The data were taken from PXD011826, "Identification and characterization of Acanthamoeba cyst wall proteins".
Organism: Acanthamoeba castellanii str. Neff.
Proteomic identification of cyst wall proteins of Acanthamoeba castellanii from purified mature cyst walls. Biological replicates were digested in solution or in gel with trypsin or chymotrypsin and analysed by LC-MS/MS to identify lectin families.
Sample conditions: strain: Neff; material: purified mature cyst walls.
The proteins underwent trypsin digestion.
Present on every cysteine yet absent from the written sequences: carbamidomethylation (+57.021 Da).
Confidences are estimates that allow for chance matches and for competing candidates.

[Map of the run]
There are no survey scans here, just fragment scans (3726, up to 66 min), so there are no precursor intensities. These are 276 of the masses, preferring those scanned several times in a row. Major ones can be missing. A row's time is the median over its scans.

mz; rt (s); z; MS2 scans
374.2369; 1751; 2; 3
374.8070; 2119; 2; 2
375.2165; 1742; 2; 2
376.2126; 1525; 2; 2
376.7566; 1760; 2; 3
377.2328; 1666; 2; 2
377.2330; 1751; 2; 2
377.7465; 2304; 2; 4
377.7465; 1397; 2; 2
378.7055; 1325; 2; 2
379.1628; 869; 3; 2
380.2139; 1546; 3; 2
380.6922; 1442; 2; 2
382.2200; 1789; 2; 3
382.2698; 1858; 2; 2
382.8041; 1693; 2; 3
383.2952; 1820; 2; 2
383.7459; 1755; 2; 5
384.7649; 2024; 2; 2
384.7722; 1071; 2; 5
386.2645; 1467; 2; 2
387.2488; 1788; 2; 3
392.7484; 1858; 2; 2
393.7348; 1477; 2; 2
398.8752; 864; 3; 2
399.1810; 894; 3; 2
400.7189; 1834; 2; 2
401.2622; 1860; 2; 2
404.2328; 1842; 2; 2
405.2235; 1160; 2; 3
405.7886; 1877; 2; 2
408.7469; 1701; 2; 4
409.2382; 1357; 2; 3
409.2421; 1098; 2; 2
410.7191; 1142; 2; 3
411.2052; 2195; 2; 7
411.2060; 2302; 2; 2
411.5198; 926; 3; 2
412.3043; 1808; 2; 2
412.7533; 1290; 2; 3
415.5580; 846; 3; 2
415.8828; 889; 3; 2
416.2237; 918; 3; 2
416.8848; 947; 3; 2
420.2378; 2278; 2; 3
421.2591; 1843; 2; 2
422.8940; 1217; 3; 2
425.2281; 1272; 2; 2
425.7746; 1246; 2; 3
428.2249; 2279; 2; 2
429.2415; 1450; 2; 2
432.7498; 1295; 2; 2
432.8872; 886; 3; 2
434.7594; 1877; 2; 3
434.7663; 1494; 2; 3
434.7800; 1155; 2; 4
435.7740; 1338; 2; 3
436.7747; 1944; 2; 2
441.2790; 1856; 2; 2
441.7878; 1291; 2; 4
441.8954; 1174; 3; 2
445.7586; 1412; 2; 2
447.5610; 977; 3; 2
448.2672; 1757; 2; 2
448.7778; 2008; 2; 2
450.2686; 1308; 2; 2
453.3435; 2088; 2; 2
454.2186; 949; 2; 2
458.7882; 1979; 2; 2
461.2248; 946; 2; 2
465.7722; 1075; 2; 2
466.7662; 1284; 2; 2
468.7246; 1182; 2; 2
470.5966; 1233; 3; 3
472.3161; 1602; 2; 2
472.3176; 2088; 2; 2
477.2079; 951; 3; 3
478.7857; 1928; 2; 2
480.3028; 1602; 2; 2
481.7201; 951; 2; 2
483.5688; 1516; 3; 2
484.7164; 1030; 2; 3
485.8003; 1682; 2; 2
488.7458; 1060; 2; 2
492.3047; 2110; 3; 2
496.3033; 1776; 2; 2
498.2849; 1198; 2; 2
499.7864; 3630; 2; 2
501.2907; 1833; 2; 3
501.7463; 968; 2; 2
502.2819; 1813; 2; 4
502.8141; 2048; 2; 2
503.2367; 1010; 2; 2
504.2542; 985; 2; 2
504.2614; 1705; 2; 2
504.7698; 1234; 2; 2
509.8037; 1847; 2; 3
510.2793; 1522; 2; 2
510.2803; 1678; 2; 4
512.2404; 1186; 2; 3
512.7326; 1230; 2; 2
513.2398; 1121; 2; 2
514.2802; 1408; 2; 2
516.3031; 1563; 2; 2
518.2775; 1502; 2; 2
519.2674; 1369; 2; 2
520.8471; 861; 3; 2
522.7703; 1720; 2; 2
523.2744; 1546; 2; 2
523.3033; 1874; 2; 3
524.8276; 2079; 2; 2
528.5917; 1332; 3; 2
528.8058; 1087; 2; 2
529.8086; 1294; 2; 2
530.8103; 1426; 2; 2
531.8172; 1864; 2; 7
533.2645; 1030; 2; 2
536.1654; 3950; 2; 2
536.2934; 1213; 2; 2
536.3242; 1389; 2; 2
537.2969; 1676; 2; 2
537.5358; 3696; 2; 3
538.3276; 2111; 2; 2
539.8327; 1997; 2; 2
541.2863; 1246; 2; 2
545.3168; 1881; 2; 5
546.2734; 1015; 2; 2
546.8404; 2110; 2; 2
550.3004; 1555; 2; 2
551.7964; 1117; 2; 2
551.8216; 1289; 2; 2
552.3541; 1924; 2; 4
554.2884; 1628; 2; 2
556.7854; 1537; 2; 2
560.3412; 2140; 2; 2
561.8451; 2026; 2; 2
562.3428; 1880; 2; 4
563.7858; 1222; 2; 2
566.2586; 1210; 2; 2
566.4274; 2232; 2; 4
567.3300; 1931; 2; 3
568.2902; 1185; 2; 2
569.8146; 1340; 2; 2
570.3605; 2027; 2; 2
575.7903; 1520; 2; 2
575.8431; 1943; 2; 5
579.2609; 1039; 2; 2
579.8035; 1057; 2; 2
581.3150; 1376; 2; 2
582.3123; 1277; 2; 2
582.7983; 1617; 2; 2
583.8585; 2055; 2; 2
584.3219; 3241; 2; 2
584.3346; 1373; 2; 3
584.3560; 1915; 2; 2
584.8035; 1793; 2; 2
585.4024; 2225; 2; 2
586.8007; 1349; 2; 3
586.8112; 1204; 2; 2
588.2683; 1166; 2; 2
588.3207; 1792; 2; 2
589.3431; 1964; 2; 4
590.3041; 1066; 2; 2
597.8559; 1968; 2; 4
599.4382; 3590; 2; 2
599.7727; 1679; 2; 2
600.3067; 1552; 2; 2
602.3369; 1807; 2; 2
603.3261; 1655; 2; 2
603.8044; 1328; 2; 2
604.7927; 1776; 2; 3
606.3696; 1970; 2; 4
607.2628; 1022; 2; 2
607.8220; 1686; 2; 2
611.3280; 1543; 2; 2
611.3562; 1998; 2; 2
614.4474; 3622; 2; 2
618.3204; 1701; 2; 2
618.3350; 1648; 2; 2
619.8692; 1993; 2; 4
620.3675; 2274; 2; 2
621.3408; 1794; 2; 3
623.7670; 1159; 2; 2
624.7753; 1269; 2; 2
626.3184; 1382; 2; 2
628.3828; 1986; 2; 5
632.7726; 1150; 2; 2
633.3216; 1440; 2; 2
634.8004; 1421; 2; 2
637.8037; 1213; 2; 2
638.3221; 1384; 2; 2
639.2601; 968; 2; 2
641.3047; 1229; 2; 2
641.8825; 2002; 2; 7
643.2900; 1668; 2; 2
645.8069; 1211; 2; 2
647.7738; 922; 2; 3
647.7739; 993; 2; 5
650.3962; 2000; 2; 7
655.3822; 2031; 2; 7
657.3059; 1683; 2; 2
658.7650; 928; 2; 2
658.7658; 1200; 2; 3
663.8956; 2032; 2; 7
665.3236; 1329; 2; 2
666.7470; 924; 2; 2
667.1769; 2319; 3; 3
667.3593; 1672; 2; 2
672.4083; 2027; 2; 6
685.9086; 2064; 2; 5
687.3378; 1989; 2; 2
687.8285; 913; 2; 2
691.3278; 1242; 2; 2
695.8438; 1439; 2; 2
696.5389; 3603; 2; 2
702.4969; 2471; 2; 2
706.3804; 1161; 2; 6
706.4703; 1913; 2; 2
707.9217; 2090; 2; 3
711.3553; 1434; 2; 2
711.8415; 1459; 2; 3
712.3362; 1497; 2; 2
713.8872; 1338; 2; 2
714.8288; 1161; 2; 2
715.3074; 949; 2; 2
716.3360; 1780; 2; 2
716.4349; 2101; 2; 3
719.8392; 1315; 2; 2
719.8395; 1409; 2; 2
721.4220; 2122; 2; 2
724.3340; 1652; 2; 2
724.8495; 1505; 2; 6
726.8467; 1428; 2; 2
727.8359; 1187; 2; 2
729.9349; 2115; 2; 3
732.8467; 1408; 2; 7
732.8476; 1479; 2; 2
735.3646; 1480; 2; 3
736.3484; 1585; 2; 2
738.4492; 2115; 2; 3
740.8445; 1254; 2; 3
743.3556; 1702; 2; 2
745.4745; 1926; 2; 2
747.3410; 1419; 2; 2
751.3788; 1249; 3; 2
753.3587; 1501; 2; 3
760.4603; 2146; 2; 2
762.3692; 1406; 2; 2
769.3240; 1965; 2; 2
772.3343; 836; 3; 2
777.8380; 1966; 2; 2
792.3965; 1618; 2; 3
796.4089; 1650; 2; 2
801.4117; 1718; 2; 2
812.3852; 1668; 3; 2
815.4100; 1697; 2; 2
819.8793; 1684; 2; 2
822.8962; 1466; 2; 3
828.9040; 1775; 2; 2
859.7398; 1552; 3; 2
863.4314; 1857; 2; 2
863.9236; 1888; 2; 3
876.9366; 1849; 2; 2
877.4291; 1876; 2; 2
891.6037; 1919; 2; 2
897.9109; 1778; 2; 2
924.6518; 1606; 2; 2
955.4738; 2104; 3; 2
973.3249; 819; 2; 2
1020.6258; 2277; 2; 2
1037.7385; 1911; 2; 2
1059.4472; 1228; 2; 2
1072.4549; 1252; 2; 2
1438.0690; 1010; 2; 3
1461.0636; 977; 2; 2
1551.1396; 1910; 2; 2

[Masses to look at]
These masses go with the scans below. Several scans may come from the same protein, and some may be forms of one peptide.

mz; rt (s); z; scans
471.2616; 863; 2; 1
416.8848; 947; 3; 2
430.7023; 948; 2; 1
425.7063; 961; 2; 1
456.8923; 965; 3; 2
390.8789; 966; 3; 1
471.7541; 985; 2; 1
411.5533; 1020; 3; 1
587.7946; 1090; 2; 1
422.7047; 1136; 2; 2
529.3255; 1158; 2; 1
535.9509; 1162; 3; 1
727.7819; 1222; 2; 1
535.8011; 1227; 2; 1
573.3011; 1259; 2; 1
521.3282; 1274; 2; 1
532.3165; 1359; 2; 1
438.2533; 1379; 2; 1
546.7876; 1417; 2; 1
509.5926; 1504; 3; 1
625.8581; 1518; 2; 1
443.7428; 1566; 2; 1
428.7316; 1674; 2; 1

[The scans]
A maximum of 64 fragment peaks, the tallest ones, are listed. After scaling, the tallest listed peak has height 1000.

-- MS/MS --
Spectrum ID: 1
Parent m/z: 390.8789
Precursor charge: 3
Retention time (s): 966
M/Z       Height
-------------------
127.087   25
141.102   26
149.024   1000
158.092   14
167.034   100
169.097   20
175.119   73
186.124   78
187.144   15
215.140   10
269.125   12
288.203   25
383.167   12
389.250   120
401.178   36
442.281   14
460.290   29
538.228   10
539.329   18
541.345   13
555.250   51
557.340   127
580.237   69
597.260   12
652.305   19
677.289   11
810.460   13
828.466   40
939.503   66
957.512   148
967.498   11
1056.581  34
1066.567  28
Peaks accounted for:
y1	175.119
y2	288.203
y3	389.250
y4	460.290
y5	557.340
y7	828.466
y8	957.512
y9	1056.581
y1-NH3	158.092
y4-H2O	442.281
y5-H2O	539.329
y7-H2O	810.460
y8-H2O	939.503
b5-NH3	597.260
a2	186.124
ERD-H2O internal	383.167
ERD internal	401.178
Putative peptide: NVERDPATLR
Probability correct: 0.99
Protein: HAM1-like N-terminal domain-containing protein (ACA1_157970, L8H976)

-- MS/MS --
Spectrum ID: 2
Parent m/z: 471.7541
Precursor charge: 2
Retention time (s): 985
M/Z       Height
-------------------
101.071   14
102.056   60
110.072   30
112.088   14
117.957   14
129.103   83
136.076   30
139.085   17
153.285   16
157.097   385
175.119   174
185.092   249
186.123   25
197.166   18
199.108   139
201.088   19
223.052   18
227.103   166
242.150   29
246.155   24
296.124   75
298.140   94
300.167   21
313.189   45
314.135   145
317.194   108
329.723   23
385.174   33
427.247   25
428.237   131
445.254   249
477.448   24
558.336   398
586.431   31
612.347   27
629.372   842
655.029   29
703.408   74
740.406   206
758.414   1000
Peaks accounted for:
y1	175.119
y2	246.155
y3	317.194
y4	445.254
y5	558.336
y6	629.372
y7	758.414
y8++	428.237
b2	185.092
b3	314.135
b4	385.174
y3-NH3	300.167
y6-NH3	612.347
y7-H2O	740.406
b3-H2O	296.124
a2	157.097
PE-CO internal	199.108
EA internal	201.088
PE internal	227.103
LQ internal	242.150
PEA internal	298.140
ALQ internal	313.189
immonium Q	101.071
immonium E	102.056
immonium R-NH3	112.088
Putative peptide: SPEALQAAR
Probability correct: 0.99
Protein: Zinc finger protein (ACA1_174790, L8HHX8)

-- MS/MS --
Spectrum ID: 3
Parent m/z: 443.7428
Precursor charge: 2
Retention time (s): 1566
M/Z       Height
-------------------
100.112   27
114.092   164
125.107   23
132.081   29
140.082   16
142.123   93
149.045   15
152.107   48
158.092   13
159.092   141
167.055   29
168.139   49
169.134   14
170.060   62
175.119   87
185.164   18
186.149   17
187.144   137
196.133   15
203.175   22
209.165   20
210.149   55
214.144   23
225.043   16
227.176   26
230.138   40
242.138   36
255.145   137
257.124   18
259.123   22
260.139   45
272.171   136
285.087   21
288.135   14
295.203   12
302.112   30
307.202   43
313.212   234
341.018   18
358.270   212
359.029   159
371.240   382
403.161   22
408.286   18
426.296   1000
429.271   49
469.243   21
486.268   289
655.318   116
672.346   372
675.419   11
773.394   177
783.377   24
Peaks accounted for:
y1	175.119
y2	272.171
y3	371.240
y4	486.268
y5	672.346
y6	773.394
y1-NH3	158.092
y2-NH3	255.145
y4-NH3	469.243
y5-NH3	655.318
a2	187.144
TW-CO internal	260.139
TW internal	288.135
WD internal	302.112
TWD internal	403.161
immonium W	159.092
Putative peptide: LTWDVPR
Probability correct: 0.99
Protein: Zinc finger protein (ACA1_174790, L8HHX8)

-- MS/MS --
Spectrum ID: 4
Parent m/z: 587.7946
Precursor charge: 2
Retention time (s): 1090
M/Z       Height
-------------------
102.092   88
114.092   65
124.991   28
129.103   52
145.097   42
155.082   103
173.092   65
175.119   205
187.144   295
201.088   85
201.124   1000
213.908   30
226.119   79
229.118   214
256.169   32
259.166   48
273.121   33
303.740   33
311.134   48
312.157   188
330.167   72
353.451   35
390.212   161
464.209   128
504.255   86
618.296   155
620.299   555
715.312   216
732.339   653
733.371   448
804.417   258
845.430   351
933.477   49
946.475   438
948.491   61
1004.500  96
Peaks accounted for:
y1	175.119
y4	390.212
y5	504.255
y6	618.296
y7	732.339
y8	845.430
y9	946.475
b2	229.118
b3	330.167
y7-NH3	715.312
b3-H2O	312.157
a2	201.124
Putative peptide: DITLNNNGASR
Probability correct: 0.99
Protein: Carbohydrate binding domain cbm49 protein (ACA1_377670, L8GSU2)

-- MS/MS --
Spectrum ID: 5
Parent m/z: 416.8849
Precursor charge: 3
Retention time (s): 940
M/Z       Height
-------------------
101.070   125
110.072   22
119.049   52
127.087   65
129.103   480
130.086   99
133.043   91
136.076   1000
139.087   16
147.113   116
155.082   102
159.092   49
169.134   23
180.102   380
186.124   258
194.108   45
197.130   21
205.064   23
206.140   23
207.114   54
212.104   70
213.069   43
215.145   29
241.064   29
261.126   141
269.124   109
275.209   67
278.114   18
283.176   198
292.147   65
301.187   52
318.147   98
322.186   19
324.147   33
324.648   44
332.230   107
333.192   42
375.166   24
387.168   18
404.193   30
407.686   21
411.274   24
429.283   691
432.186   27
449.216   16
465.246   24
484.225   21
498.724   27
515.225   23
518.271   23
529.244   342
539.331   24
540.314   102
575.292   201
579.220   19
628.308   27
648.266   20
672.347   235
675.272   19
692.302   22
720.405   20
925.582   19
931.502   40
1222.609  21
Peaks accounted for:
y1	147.113
y2	275.209
y3	332.230
y4	429.283
y4++	215.145
y6	720.405
y8	931.502
b2	261.126
b3	318.147
b5	529.244
b6	692.302
y1-H2O	129.103
y1-NH3	130.086
y4-H2O	411.274
y5-NH3	540.314
b2-CH4SO	197.130
b5-CH4SO	465.246
b6-CH4SO	628.308
GP-CO internal	127.087
GP internal	155.082
GK internal	186.124
M[+15.9949]G internal	205.064
PN internal	212.104
GPN internal	269.124
NY internal	278.114
PGK internal	283.176
PNY internal	375.166
GPNY internal	432.186
immonium Q	101.070
immonium Y	136.076
Putative peptide: IM[+15.9949]GPNYQPGKK
Probability correct: 0.99
Protein: Eukaryotic translation elongation factor 2, putative (ACA1_220140, L8GT20)

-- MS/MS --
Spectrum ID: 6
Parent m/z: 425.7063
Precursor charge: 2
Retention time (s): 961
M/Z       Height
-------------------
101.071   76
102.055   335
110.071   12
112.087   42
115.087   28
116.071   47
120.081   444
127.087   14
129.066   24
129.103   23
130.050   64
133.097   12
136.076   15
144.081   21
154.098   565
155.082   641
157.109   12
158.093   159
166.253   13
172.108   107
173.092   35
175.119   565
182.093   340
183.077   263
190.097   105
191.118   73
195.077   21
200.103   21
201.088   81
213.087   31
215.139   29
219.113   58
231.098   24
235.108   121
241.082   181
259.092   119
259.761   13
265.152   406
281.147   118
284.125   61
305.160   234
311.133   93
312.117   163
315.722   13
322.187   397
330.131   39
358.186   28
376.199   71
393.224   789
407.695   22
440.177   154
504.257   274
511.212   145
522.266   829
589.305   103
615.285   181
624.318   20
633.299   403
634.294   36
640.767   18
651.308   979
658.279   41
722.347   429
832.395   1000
Peaks accounted for:
y1	175.119
y2	322.187
y3	393.224
y4	522.266
y5	651.308
y6	722.347
b2	200.103
y1-H2O	157.109
y1-NH3	158.093
y2-NH3	305.160
y3-NH3	376.199
y4-H2O	504.257
y5-H2O	633.299
b2-H2O	182.093
b2-NH3	183.077
b3-H2O	311.133
b3-NH3	312.117
b4-H2O	440.177
b5-H2O	511.212
b6-H2O	658.279
a1	101.071
a2	172.108
AE-CO internal	173.092
AF-CO internal	191.118
AE internal	201.088
AF internal	219.113
EE-CO internal	231.098
EE-H2O internal	241.082
EE internal	259.092
AEE internal	330.131
immonium E	102.055
immonium R-NH3	112.087
immonium F	120.081
Putative peptide: QAEEAFR
Probability correct: 0.75

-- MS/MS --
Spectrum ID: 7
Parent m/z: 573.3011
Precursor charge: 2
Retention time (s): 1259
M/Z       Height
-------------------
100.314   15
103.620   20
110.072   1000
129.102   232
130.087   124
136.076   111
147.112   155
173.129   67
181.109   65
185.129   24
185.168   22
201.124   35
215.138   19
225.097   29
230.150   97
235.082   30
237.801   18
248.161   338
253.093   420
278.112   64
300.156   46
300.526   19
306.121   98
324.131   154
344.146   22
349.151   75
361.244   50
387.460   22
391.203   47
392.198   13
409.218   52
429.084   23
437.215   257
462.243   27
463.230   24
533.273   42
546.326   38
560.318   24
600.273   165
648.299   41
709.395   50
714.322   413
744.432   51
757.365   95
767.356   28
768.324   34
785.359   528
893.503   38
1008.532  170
Peaks accounted for:
y1	147.112
y2	248.161
y3	361.244
y5	546.326
y6	709.395
y8	893.503
y9	1008.532
b2	253.093
b3	324.131
b4	437.215
b5	600.273
b6	714.322
b7	785.359
y1-H2O	129.102
y1-NH3	130.087
y2-H2O	230.150
b2-H2O	235.082
b3-H2O	306.121
b6-NH3++	349.151
b7-H2O	767.356
b7-NH3	768.324
a2	225.097
a4	409.218
a7	757.365
AL internal	185.129
IT internal	215.138
YN internal	278.112
DAL internal	300.156
immonium H	110.072
immonium Y	136.076
Putative peptide: HDALYNAITK
Probability correct: 0.99
Protein: HAM1-like N-terminal domain-containing protein (ACA1_157970, L8H976)

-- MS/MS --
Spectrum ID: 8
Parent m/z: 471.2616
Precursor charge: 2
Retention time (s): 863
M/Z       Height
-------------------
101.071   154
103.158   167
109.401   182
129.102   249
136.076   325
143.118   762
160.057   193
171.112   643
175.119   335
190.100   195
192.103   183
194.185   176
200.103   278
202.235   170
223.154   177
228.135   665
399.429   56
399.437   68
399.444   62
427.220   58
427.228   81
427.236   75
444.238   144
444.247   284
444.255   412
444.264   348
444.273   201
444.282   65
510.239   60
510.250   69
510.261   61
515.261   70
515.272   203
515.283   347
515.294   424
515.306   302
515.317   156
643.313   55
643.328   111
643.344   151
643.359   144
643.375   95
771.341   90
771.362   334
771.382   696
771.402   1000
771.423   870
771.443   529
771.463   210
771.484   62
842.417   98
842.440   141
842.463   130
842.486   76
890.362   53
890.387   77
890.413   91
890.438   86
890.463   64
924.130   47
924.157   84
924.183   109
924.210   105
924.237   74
Peaks accounted for:
y1	175.119
y4	444.255
y5	515.294
y6	643.359
y8	771.402
y9	842.440
b2	171.112
b3	228.135
b5	427.228
a2	143.118
AGA internal	200.103
immonium Q	101.071
Putative peptide: VAGAQAPATR
Probability correct: 0.95
Protein: Nuclease domain containing protein (ACA1_023820, L8GSF0)

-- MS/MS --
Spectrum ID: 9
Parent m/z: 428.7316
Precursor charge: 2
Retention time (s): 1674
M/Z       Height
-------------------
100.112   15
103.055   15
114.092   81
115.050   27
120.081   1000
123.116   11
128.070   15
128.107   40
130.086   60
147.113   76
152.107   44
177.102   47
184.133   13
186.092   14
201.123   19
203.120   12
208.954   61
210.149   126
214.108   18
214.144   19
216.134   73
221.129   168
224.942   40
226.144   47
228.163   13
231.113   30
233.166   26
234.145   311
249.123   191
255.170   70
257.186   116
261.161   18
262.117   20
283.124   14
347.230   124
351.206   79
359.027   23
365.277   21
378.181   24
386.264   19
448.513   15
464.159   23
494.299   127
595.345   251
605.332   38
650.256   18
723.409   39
Peaks accounted for:
y1	147.113
y2	234.145
y3	347.230
y4	494.299
y5	595.345
b2	115.050
b3	262.117
y1-NH3	130.086
y2-H2O	216.134
LS internal	201.123
FT-CO internal	221.129
FT-H2O internal	231.113
FL-CO internal	233.166
FT internal	249.123
FL internal	261.161
immonium F	120.081
Putative peptide: GGFTFLSK
Probability correct: 0.99
Protein: Uncharacterized protein (ACA1_257020, L8GFP7)

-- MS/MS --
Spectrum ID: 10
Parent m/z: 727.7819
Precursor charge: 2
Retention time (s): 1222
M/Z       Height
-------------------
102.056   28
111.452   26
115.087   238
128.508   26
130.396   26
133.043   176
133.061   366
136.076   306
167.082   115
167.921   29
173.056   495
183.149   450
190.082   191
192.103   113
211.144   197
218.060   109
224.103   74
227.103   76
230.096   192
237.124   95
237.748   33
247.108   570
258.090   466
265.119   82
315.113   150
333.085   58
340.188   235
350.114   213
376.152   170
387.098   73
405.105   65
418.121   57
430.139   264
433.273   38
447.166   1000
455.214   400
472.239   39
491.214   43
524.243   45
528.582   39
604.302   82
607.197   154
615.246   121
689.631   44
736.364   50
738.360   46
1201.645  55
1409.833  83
Peaks accounted for:
y1	133.061
y2	190.082
y3	350.114
y4	447.166
y5	607.197
b2	265.119
b4	491.214
b5	604.302
y2-NH3	173.056
y3-NH3	333.085
y4-NH3	430.139
b2-H2O	247.108
b3-H2O	376.152
a2	237.124
PI-CO internal	183.149
PI internal	211.144
CG internal	218.060
EP internal	227.103
CP-CO internal	230.096
CP internal	258.090
PCG internal	315.113
EPI internal	340.188
EDC-H2O internal	387.098
EDC internal	405.105
CPC internal	418.121
PIED internal	455.214
PIEDC internal	615.246
immonium E	102.056
immonium C(cam)	133.043
immonium Y	136.076
Putative peptide: YTEPIEDCPCGN
Probability correct: 0.99
Protein: Eukaryotic translation elongation factor 2, putative (ACA1_220140, L8GT20)

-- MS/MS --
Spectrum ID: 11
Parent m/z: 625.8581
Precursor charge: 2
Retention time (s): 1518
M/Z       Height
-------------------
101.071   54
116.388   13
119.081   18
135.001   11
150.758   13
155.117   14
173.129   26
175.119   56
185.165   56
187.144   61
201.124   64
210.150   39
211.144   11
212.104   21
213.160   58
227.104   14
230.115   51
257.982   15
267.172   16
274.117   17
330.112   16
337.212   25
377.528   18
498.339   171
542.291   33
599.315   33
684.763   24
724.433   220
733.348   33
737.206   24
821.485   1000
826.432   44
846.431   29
Peaks accounted for:
y1	175.119
y4	498.339
y6	724.433
y7	821.485
b2	201.124
a2	173.129
PL internal	211.144
TQ-H2O internal	212.104
PE internal	227.104
TQ internal	230.115
immonium Q	101.071
Putative peptide: LSTQPPEPLLR
Probability correct: 0.85
Protein: Uncharacterized protein (ACA1_350360, L8HMK1)

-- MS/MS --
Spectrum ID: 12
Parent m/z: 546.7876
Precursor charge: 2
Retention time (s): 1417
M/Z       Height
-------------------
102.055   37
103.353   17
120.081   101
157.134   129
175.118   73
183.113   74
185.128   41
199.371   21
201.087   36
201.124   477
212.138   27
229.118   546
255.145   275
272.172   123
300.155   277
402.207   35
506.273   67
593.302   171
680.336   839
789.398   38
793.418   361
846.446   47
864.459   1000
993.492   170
Peaks accounted for:
y1	175.118
y2	272.172
y4	506.273
y5	593.302
y6	680.336
y7	793.418
y8	864.459
y9	993.492
b2	229.118
b3	300.155
y2-NH3	255.145
y3-NH3	402.207
y8-H2O	846.446
a2	201.124
AL-CO internal	157.134
AL internal	185.128
EA internal	201.087
immonium E	102.055
immonium F	120.081
Putative peptide: VEALSSSFPR
Probability correct: 0.99
Protein: Uncharacterized protein (ACA1_149440, L8HEE2)

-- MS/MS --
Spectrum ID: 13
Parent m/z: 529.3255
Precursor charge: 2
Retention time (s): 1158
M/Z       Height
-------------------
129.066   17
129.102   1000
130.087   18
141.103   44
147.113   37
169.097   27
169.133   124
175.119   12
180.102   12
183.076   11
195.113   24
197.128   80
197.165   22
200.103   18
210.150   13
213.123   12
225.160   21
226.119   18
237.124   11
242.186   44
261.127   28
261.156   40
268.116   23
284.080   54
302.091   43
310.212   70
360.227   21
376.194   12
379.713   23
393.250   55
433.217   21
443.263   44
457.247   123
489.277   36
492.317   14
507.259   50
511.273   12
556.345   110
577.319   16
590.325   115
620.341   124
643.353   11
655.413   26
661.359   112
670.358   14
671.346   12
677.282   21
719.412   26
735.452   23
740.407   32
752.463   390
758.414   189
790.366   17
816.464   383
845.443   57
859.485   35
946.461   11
Peaks accounted for:
y1	147.113
y2	261.156
y3	360.227
y4	507.259
y5	620.341
y6	719.412
y7	816.464
b2	242.186
y1-H2O	129.102
y1-NH3	130.087
y4-CH4SO	443.263
y5-CH4SO	556.345
y6-CH4SO	655.413
y7-CH4SO	752.463
b2-NH3	225.160
Putative peptide: IKPVLM[+15.9949]VNK
Probability correct: 0.99
Protein: Eukaryotic translation elongation factor 2, putative (ACA1_220140, L8GT20)

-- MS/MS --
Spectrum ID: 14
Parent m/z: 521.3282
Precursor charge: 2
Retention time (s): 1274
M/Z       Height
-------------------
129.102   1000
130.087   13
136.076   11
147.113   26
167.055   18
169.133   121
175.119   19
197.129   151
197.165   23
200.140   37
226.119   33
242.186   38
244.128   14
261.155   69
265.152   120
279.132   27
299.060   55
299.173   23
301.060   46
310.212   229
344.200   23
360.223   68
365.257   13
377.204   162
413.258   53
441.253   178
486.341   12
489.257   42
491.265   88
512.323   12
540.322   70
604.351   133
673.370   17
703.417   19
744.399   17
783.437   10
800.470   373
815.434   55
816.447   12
Relative to scan 13, the neutral mass is about 15.99 Da lighter. Shared peaks include that scan's b2, y1, y2 and y3. Shifted by that mass: that scan's y4 to 491.265, y5 to 604.351, y6 to 703.417, y7 to 800.470.
Peaks accounted for:
y1	147.113
y2	261.155
y3	360.223
y4	491.265
y5	604.351
y6	703.417
y7	800.470
b2	242.186
y1-H2O	129.102
y1-NH3	130.087
y2-NH3	244.128
y7-NH3	783.437
prec-H2O++	512.323
PVL internal	310.212
VLM internal	344.200
PVLM internal	441.253
PVLMV internal	540.322
Putative peptide: IKPVLMVNK
Probability correct: 0.99
Protein: Eukaryotic translation elongation factor 2, putative (ACA1_220140, L8GT20)

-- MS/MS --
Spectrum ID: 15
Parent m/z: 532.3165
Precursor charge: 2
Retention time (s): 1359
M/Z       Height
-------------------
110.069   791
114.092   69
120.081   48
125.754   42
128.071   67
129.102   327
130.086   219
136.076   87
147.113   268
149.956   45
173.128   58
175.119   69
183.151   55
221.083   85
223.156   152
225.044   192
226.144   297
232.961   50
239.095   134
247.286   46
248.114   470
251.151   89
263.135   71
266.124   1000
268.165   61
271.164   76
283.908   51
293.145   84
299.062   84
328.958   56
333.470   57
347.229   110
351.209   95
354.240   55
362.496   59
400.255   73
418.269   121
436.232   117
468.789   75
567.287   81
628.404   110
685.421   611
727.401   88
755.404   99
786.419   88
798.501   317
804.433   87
Peaks accounted for:
y1	147.113
y3	347.229
y4	418.269
y6	628.404
y7	685.421
y8	798.501
b3	266.124
b5	436.232
b9	804.433
y1-H2O	129.102
y1-NH3	130.086
y4-H2O	400.255
b3-H2O	248.114
b9-H2O	786.419
HL-CO internal	223.156
HL internal	251.151
LGP internal	268.165
immonium H	110.069
Putative peptide: GAHLGPIASLK
Probability correct: 0.99
Protein: HAM1-like N-terminal domain-containing protein (ACA1_157970, L8H976)

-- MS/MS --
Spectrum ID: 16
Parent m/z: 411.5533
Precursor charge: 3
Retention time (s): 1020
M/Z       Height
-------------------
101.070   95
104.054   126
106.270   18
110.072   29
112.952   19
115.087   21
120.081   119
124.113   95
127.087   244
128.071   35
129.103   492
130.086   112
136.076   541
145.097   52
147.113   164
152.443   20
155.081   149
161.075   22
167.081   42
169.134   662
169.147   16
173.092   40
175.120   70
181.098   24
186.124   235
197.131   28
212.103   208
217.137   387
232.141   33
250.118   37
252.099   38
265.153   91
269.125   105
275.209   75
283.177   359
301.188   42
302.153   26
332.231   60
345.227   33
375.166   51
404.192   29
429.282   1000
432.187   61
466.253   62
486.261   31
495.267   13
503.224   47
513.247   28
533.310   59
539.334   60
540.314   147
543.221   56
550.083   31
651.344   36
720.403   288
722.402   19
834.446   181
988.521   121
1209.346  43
Relative to scan 5, this peptide measures about 15.99 Da lighter. Shared peaks include scan 5's y1, y2, y3, y4 and y6. Moved by the same mass: that scan's b3 to 302.153, b5 to 513.247.
Peaks accounted for:
y1	147.113
y2	275.209
y3	332.231
y4	429.282
y6	720.403
y7	834.446
y8++	466.253
y9	988.521
b3	302.153
b5	513.247
y1-H2O	129.103
y1-NH3	130.086
y5-NH3	540.314
a2	217.137
GP-CO internal	127.087
GP internal	155.081
GK internal	186.124
PN internal	212.103
GPN internal	269.125
PGK internal	283.177
PNY internal	375.166
GPNY internal	432.187
PNYQ internal	503.224
immonium Q	101.070
immonium M	104.054
immonium Y	136.076
Putative peptide: IMGPNYQPGKK
Probability correct: 0.99
Protein: Eukaryotic translation elongation factor 2, putative (ACA1_220140, L8GT20)

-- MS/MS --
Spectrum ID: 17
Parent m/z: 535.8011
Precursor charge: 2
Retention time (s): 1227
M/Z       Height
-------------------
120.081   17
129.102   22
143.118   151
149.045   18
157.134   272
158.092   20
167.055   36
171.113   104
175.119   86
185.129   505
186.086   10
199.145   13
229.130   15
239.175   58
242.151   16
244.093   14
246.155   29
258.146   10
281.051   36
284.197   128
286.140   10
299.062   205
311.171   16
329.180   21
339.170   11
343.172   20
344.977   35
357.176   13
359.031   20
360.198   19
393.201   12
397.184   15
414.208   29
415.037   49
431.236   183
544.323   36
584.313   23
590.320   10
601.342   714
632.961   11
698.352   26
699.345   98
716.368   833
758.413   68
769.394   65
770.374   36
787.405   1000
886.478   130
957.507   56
Peaks accounted for:
y1	175.119
y2	246.155
y3	360.198
y4	431.236
y5	544.323
y6	601.342
y7	716.368
y8	787.405
y9	886.478
y10	957.507
b2	185.129
b3	284.197
y1-NH3	158.092
y2-NH3	229.130
y3-NH3	343.172
y4-NH3	414.208
y6-NH3	584.313
y7-NH3	699.345
y8-NH3	770.374
a2	157.134
AV-CO internal	143.118
AV internal	171.113
AN internal	186.086
AVA internal	242.151
AN[+0.9840]G internal	244.093
VAN[+0.9840] internal	286.140
AVAN[+0.9840] internal	357.176
Putative peptide: LAVAN[+0.9840]GIANAR
Probability correct: 0.99
Protein: DUF541 domain-containing protein (ACA1_188530, L8GSC8)

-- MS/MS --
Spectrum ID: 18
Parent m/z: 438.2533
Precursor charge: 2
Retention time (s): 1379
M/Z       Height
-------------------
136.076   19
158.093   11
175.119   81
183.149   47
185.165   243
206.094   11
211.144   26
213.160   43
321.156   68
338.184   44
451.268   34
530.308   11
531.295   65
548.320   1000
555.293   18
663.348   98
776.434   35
Peaks accounted for:
y1	175.119
y2	338.184
y3	451.268
y4	548.320
y5	663.348
y6	776.434
b2	213.160
y1-NH3	158.093
y2-NH3	321.156
y4-H2O	530.308
y4-NH3	531.295
a2	185.165
PI-CO internal	183.149
PI internal	211.144
immonium Y	136.076
Putative peptide: VLDPIYR
Probability correct: 0.99
Protein: Eukaryotic translation elongation factor 2, putative (ACA1_220140, L8GT20)

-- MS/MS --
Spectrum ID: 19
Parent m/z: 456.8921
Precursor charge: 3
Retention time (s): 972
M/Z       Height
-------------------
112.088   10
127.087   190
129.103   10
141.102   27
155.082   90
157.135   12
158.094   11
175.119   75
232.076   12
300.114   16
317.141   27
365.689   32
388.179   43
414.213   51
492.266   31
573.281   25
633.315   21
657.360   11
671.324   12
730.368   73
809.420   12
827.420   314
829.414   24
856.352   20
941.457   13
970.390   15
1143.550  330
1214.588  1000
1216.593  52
Peaks accounted for:
y1	175.119
y6	633.315
y7	730.368
y7++	365.689
y8	827.420
y8++	414.213
y9++	492.266
y10	1143.550
y11	1214.588
b2	155.082
y1-NH3	158.094
a2	127.087
AC internal	232.076
CR internal	317.141
ACR internal	388.179
immonium R-NH3	112.088
Putative peptide: GPACRPPGGCLAR
Probability correct: 0.99
Protein: Zinc finger protein (ACA1_174790, L8HHX8)

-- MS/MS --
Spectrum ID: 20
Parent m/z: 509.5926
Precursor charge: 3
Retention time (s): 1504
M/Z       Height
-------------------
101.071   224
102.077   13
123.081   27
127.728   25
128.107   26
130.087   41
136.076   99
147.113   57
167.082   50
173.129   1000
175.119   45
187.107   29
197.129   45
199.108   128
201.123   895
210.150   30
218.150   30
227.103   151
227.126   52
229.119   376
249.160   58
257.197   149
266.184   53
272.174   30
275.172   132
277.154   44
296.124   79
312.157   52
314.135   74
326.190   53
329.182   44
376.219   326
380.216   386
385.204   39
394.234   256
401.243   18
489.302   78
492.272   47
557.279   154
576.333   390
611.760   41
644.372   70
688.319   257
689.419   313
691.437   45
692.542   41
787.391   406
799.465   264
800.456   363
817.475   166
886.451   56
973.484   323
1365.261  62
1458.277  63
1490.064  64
Peaks accounted for:
y1	175.119
y5	557.279
y6	688.319
y7	787.391
y8	886.451
y9	973.484
b2	229.119
a2	201.123
PES-H2O internal	296.124
PES internal	314.135
Putative peptide: DLVPESVVMTHSGR
Probability correct: 0.99
Protein: HAM1-like N-terminal domain-containing protein (ACA1_157970, L8H976)

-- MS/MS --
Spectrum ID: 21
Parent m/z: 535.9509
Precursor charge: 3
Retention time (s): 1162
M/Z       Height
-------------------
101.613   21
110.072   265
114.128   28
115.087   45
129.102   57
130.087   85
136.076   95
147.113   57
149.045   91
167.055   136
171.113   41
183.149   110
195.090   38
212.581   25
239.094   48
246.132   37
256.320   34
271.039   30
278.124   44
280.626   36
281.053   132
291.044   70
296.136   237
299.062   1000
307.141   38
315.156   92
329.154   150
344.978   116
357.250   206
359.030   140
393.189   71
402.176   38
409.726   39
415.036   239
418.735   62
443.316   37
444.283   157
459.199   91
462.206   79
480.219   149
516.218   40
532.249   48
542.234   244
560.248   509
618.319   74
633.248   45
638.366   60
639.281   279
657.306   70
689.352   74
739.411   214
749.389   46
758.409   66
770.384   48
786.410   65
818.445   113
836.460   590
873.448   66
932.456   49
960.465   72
Peaks accounted for:
y1	147.113
y3	357.250
y4	444.283
y6	638.366
y7	739.411
y8	836.460
y8++	418.735
b3	296.136
b4	459.199
b5	560.248
b5++	280.626
b6	657.306
b6++	329.154
b7	770.384
y1-H2O	129.102
y1-NH3	130.087
y8-H2O	818.445
y8-H2O++	409.726
b3-H2O	278.124
b5-H2O	542.234
a5	532.249
GH internal	195.090
PTGH internal	393.189
HYT internal	402.176
PTGHS internal	480.219
immonium H	110.072
immonium Y	136.076
Putative peptide: TGHYTPIPTGHSPLK
Probability correct: 0.99
Protein: rRNA pseudouridine synthase, putative (ACA1_075290, L8HFL4)

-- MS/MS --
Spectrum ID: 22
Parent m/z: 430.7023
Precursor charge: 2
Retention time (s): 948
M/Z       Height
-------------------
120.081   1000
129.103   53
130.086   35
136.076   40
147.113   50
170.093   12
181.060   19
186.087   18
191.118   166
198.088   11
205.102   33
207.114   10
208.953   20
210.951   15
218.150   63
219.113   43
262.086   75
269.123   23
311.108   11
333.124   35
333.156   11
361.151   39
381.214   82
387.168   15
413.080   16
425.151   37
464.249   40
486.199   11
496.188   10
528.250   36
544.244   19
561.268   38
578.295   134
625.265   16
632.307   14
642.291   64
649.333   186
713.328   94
Peaks accounted for:
y1	147.113
y2	218.150
y3	381.214
y4	528.250
y5	642.291
y6	713.328
b2	219.113
b3	333.156
y1-H2O	129.103
y1-NH3	130.086
y4-CH4SO	464.249
y5-CH4SO	578.295
y5-NH3	625.265
y6-CH4SO	649.333
a2	191.118
AN internal	186.087
NM[+15.9949] internal	262.086
M[+15.9949]Y internal	311.108
ANM[+15.9949] internal	333.124
NM[+15.9949]Y internal	425.151
ANM[+15.9949]Y internal	496.188
immonium F	120.081
immonium Y	136.076
Putative peptide: FANM[+15.9949]YAK
Probability correct: 0.99
Protein: Eukaryotic translation elongation factor 2, putative (ACA1_220140, L8GT20)

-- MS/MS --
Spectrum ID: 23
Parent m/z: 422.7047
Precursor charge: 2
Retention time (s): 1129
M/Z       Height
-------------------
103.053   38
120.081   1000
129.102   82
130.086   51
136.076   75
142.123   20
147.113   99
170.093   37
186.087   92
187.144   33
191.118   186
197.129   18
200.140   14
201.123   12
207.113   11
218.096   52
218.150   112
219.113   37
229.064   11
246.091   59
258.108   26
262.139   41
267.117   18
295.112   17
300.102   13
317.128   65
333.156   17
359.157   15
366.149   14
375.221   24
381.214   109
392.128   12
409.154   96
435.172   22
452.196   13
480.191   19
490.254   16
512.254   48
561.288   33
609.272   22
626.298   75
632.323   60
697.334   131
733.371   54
Relative to scan 22, this peptide measures about 16.00 Da lighter. The peaks in common include that scan's b2, b3, y1, y2 and y3. Shifted by that mass: scan 22's y4 to 512.254, y5 to 626.298, y6 to 697.334.
Peaks accounted for:
y1	147.113
y2	218.150
y3	381.214
y4	512.254
y5	626.298
y6	697.334
b2	219.113
b3	333.156
y1-H2O	129.102
y1-NH3	130.086
y2-H2O	200.140
y2-NH3	201.123
y5-NH3	609.272
a2	191.118
AN internal	186.087
NM-CO internal	218.096
NM internal	246.091
MY-CO internal	267.117
MY internal	295.112
ANM internal	317.128
MYA internal	366.149
NMY internal	409.154
ANMY internal	480.191
immonium F	120.081
immonium Y	136.076
Putative peptide: FANMYAK
Probability correct: 0.99
Protein: Eukaryotic translation elongation factor 2, putative (ACA1_220140, L8GT20)

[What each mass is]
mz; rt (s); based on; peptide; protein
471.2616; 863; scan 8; VAGAQAPATR; Nuclease domain containing protein (L8GSF0)
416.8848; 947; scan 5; IM[+15.9949]GPNYQPGKK; Eukaryotic translation elongation factor 2, putative (L8GT20)
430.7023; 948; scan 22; FANM[+15.9949]YAK; Eukaryotic translation elongation factor 2, putative (L8GT20)
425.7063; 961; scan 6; QAEEAFR (uncertain); -
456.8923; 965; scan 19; GPACRPPGGCLAR; Zinc finger protein (L8HHX8)
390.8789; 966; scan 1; NVERDPATLR; HAM1-like N-terminal domain-containing protein (L8H976)
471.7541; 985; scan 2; SPEALQAAR; Zinc finger protein (L8HHX8)
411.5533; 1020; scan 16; IMGPNYQPGKK; Eukaryotic translation elongation factor 2, putative (L8GT20)
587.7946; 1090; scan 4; DITLNNNGASR; Carbohydrate binding domain cbm49 protein (L8GSU2)
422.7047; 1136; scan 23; FANMYAK; Eukaryotic translation elongation factor 2, putative (L8GT20)
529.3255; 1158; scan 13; IKPVLM[+15.9949]VNK; Eukaryotic translation elongation factor 2, putative (L8GT20)
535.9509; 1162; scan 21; TGHYTPIPTGHSPLK; rRNA pseudouridine synthase, putative (L8HFL4)
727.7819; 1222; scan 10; YTEPIEDCPCGN; Eukaryotic translation elongation factor 2, putative (L8GT20)
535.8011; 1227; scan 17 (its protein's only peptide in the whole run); LAVAN[+0.9840]GIANAR; DUF541 domain-containing protein (L8GSC8) (rests on one peptide)
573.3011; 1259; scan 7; HDALYNAITK; HAM1-like N-terminal domain-containing protein (L8H976)
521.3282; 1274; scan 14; IKPVLMVNK; Eukaryotic translation elongation factor 2, putative (L8GT20)
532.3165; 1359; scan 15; GAHLGPIASLK; HAM1-like N-terminal domain-containing protein (L8H976)
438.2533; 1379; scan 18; VLDPIYR; Eukaryotic translation elongation factor 2, putative (L8GT20)
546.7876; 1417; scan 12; VEALSSSFPR; Uncharacterized protein (L8HEE2)
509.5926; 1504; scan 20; DLVPESVVMTHSGR; HAM1-like N-terminal domain-containing protein (L8H976)
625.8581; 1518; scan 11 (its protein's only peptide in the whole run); LSTQPPEPLLR; Uncharacterized protein (L8HMK1) (rests on one peptide)
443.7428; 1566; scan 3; LTWDVPR; Zinc finger protein (L8HHX8)
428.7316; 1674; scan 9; GGFTFLSK; Uncharacterized protein (L8GFP7)

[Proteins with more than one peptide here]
- Scans 1, 7, 15 and 20: 4 peptides of HAM1-like N-terminal domain-containing protein (ACA1_157970, L8H976). These scans cover residues 504-513, 582-595, 694-703 and 743-753 of its 776 residues.
- Scans 2, 3 and 19: 3 peptides of Zinc finger protein (ACA1_174790, L8HHX8). These scans cover residues 36-44, 375-381 and 389-401 of its 498 residues.
- Scans 5, 10, 13, 14, 16, 18, 22 and 23: 5 peptides of Eukaryotic translation elongation factor 2, putative (ACA1_220140, L8GT20). These scans cover residues 149-157, 223-229, 275-281, 411-421 and 439-450 of its 839 residues.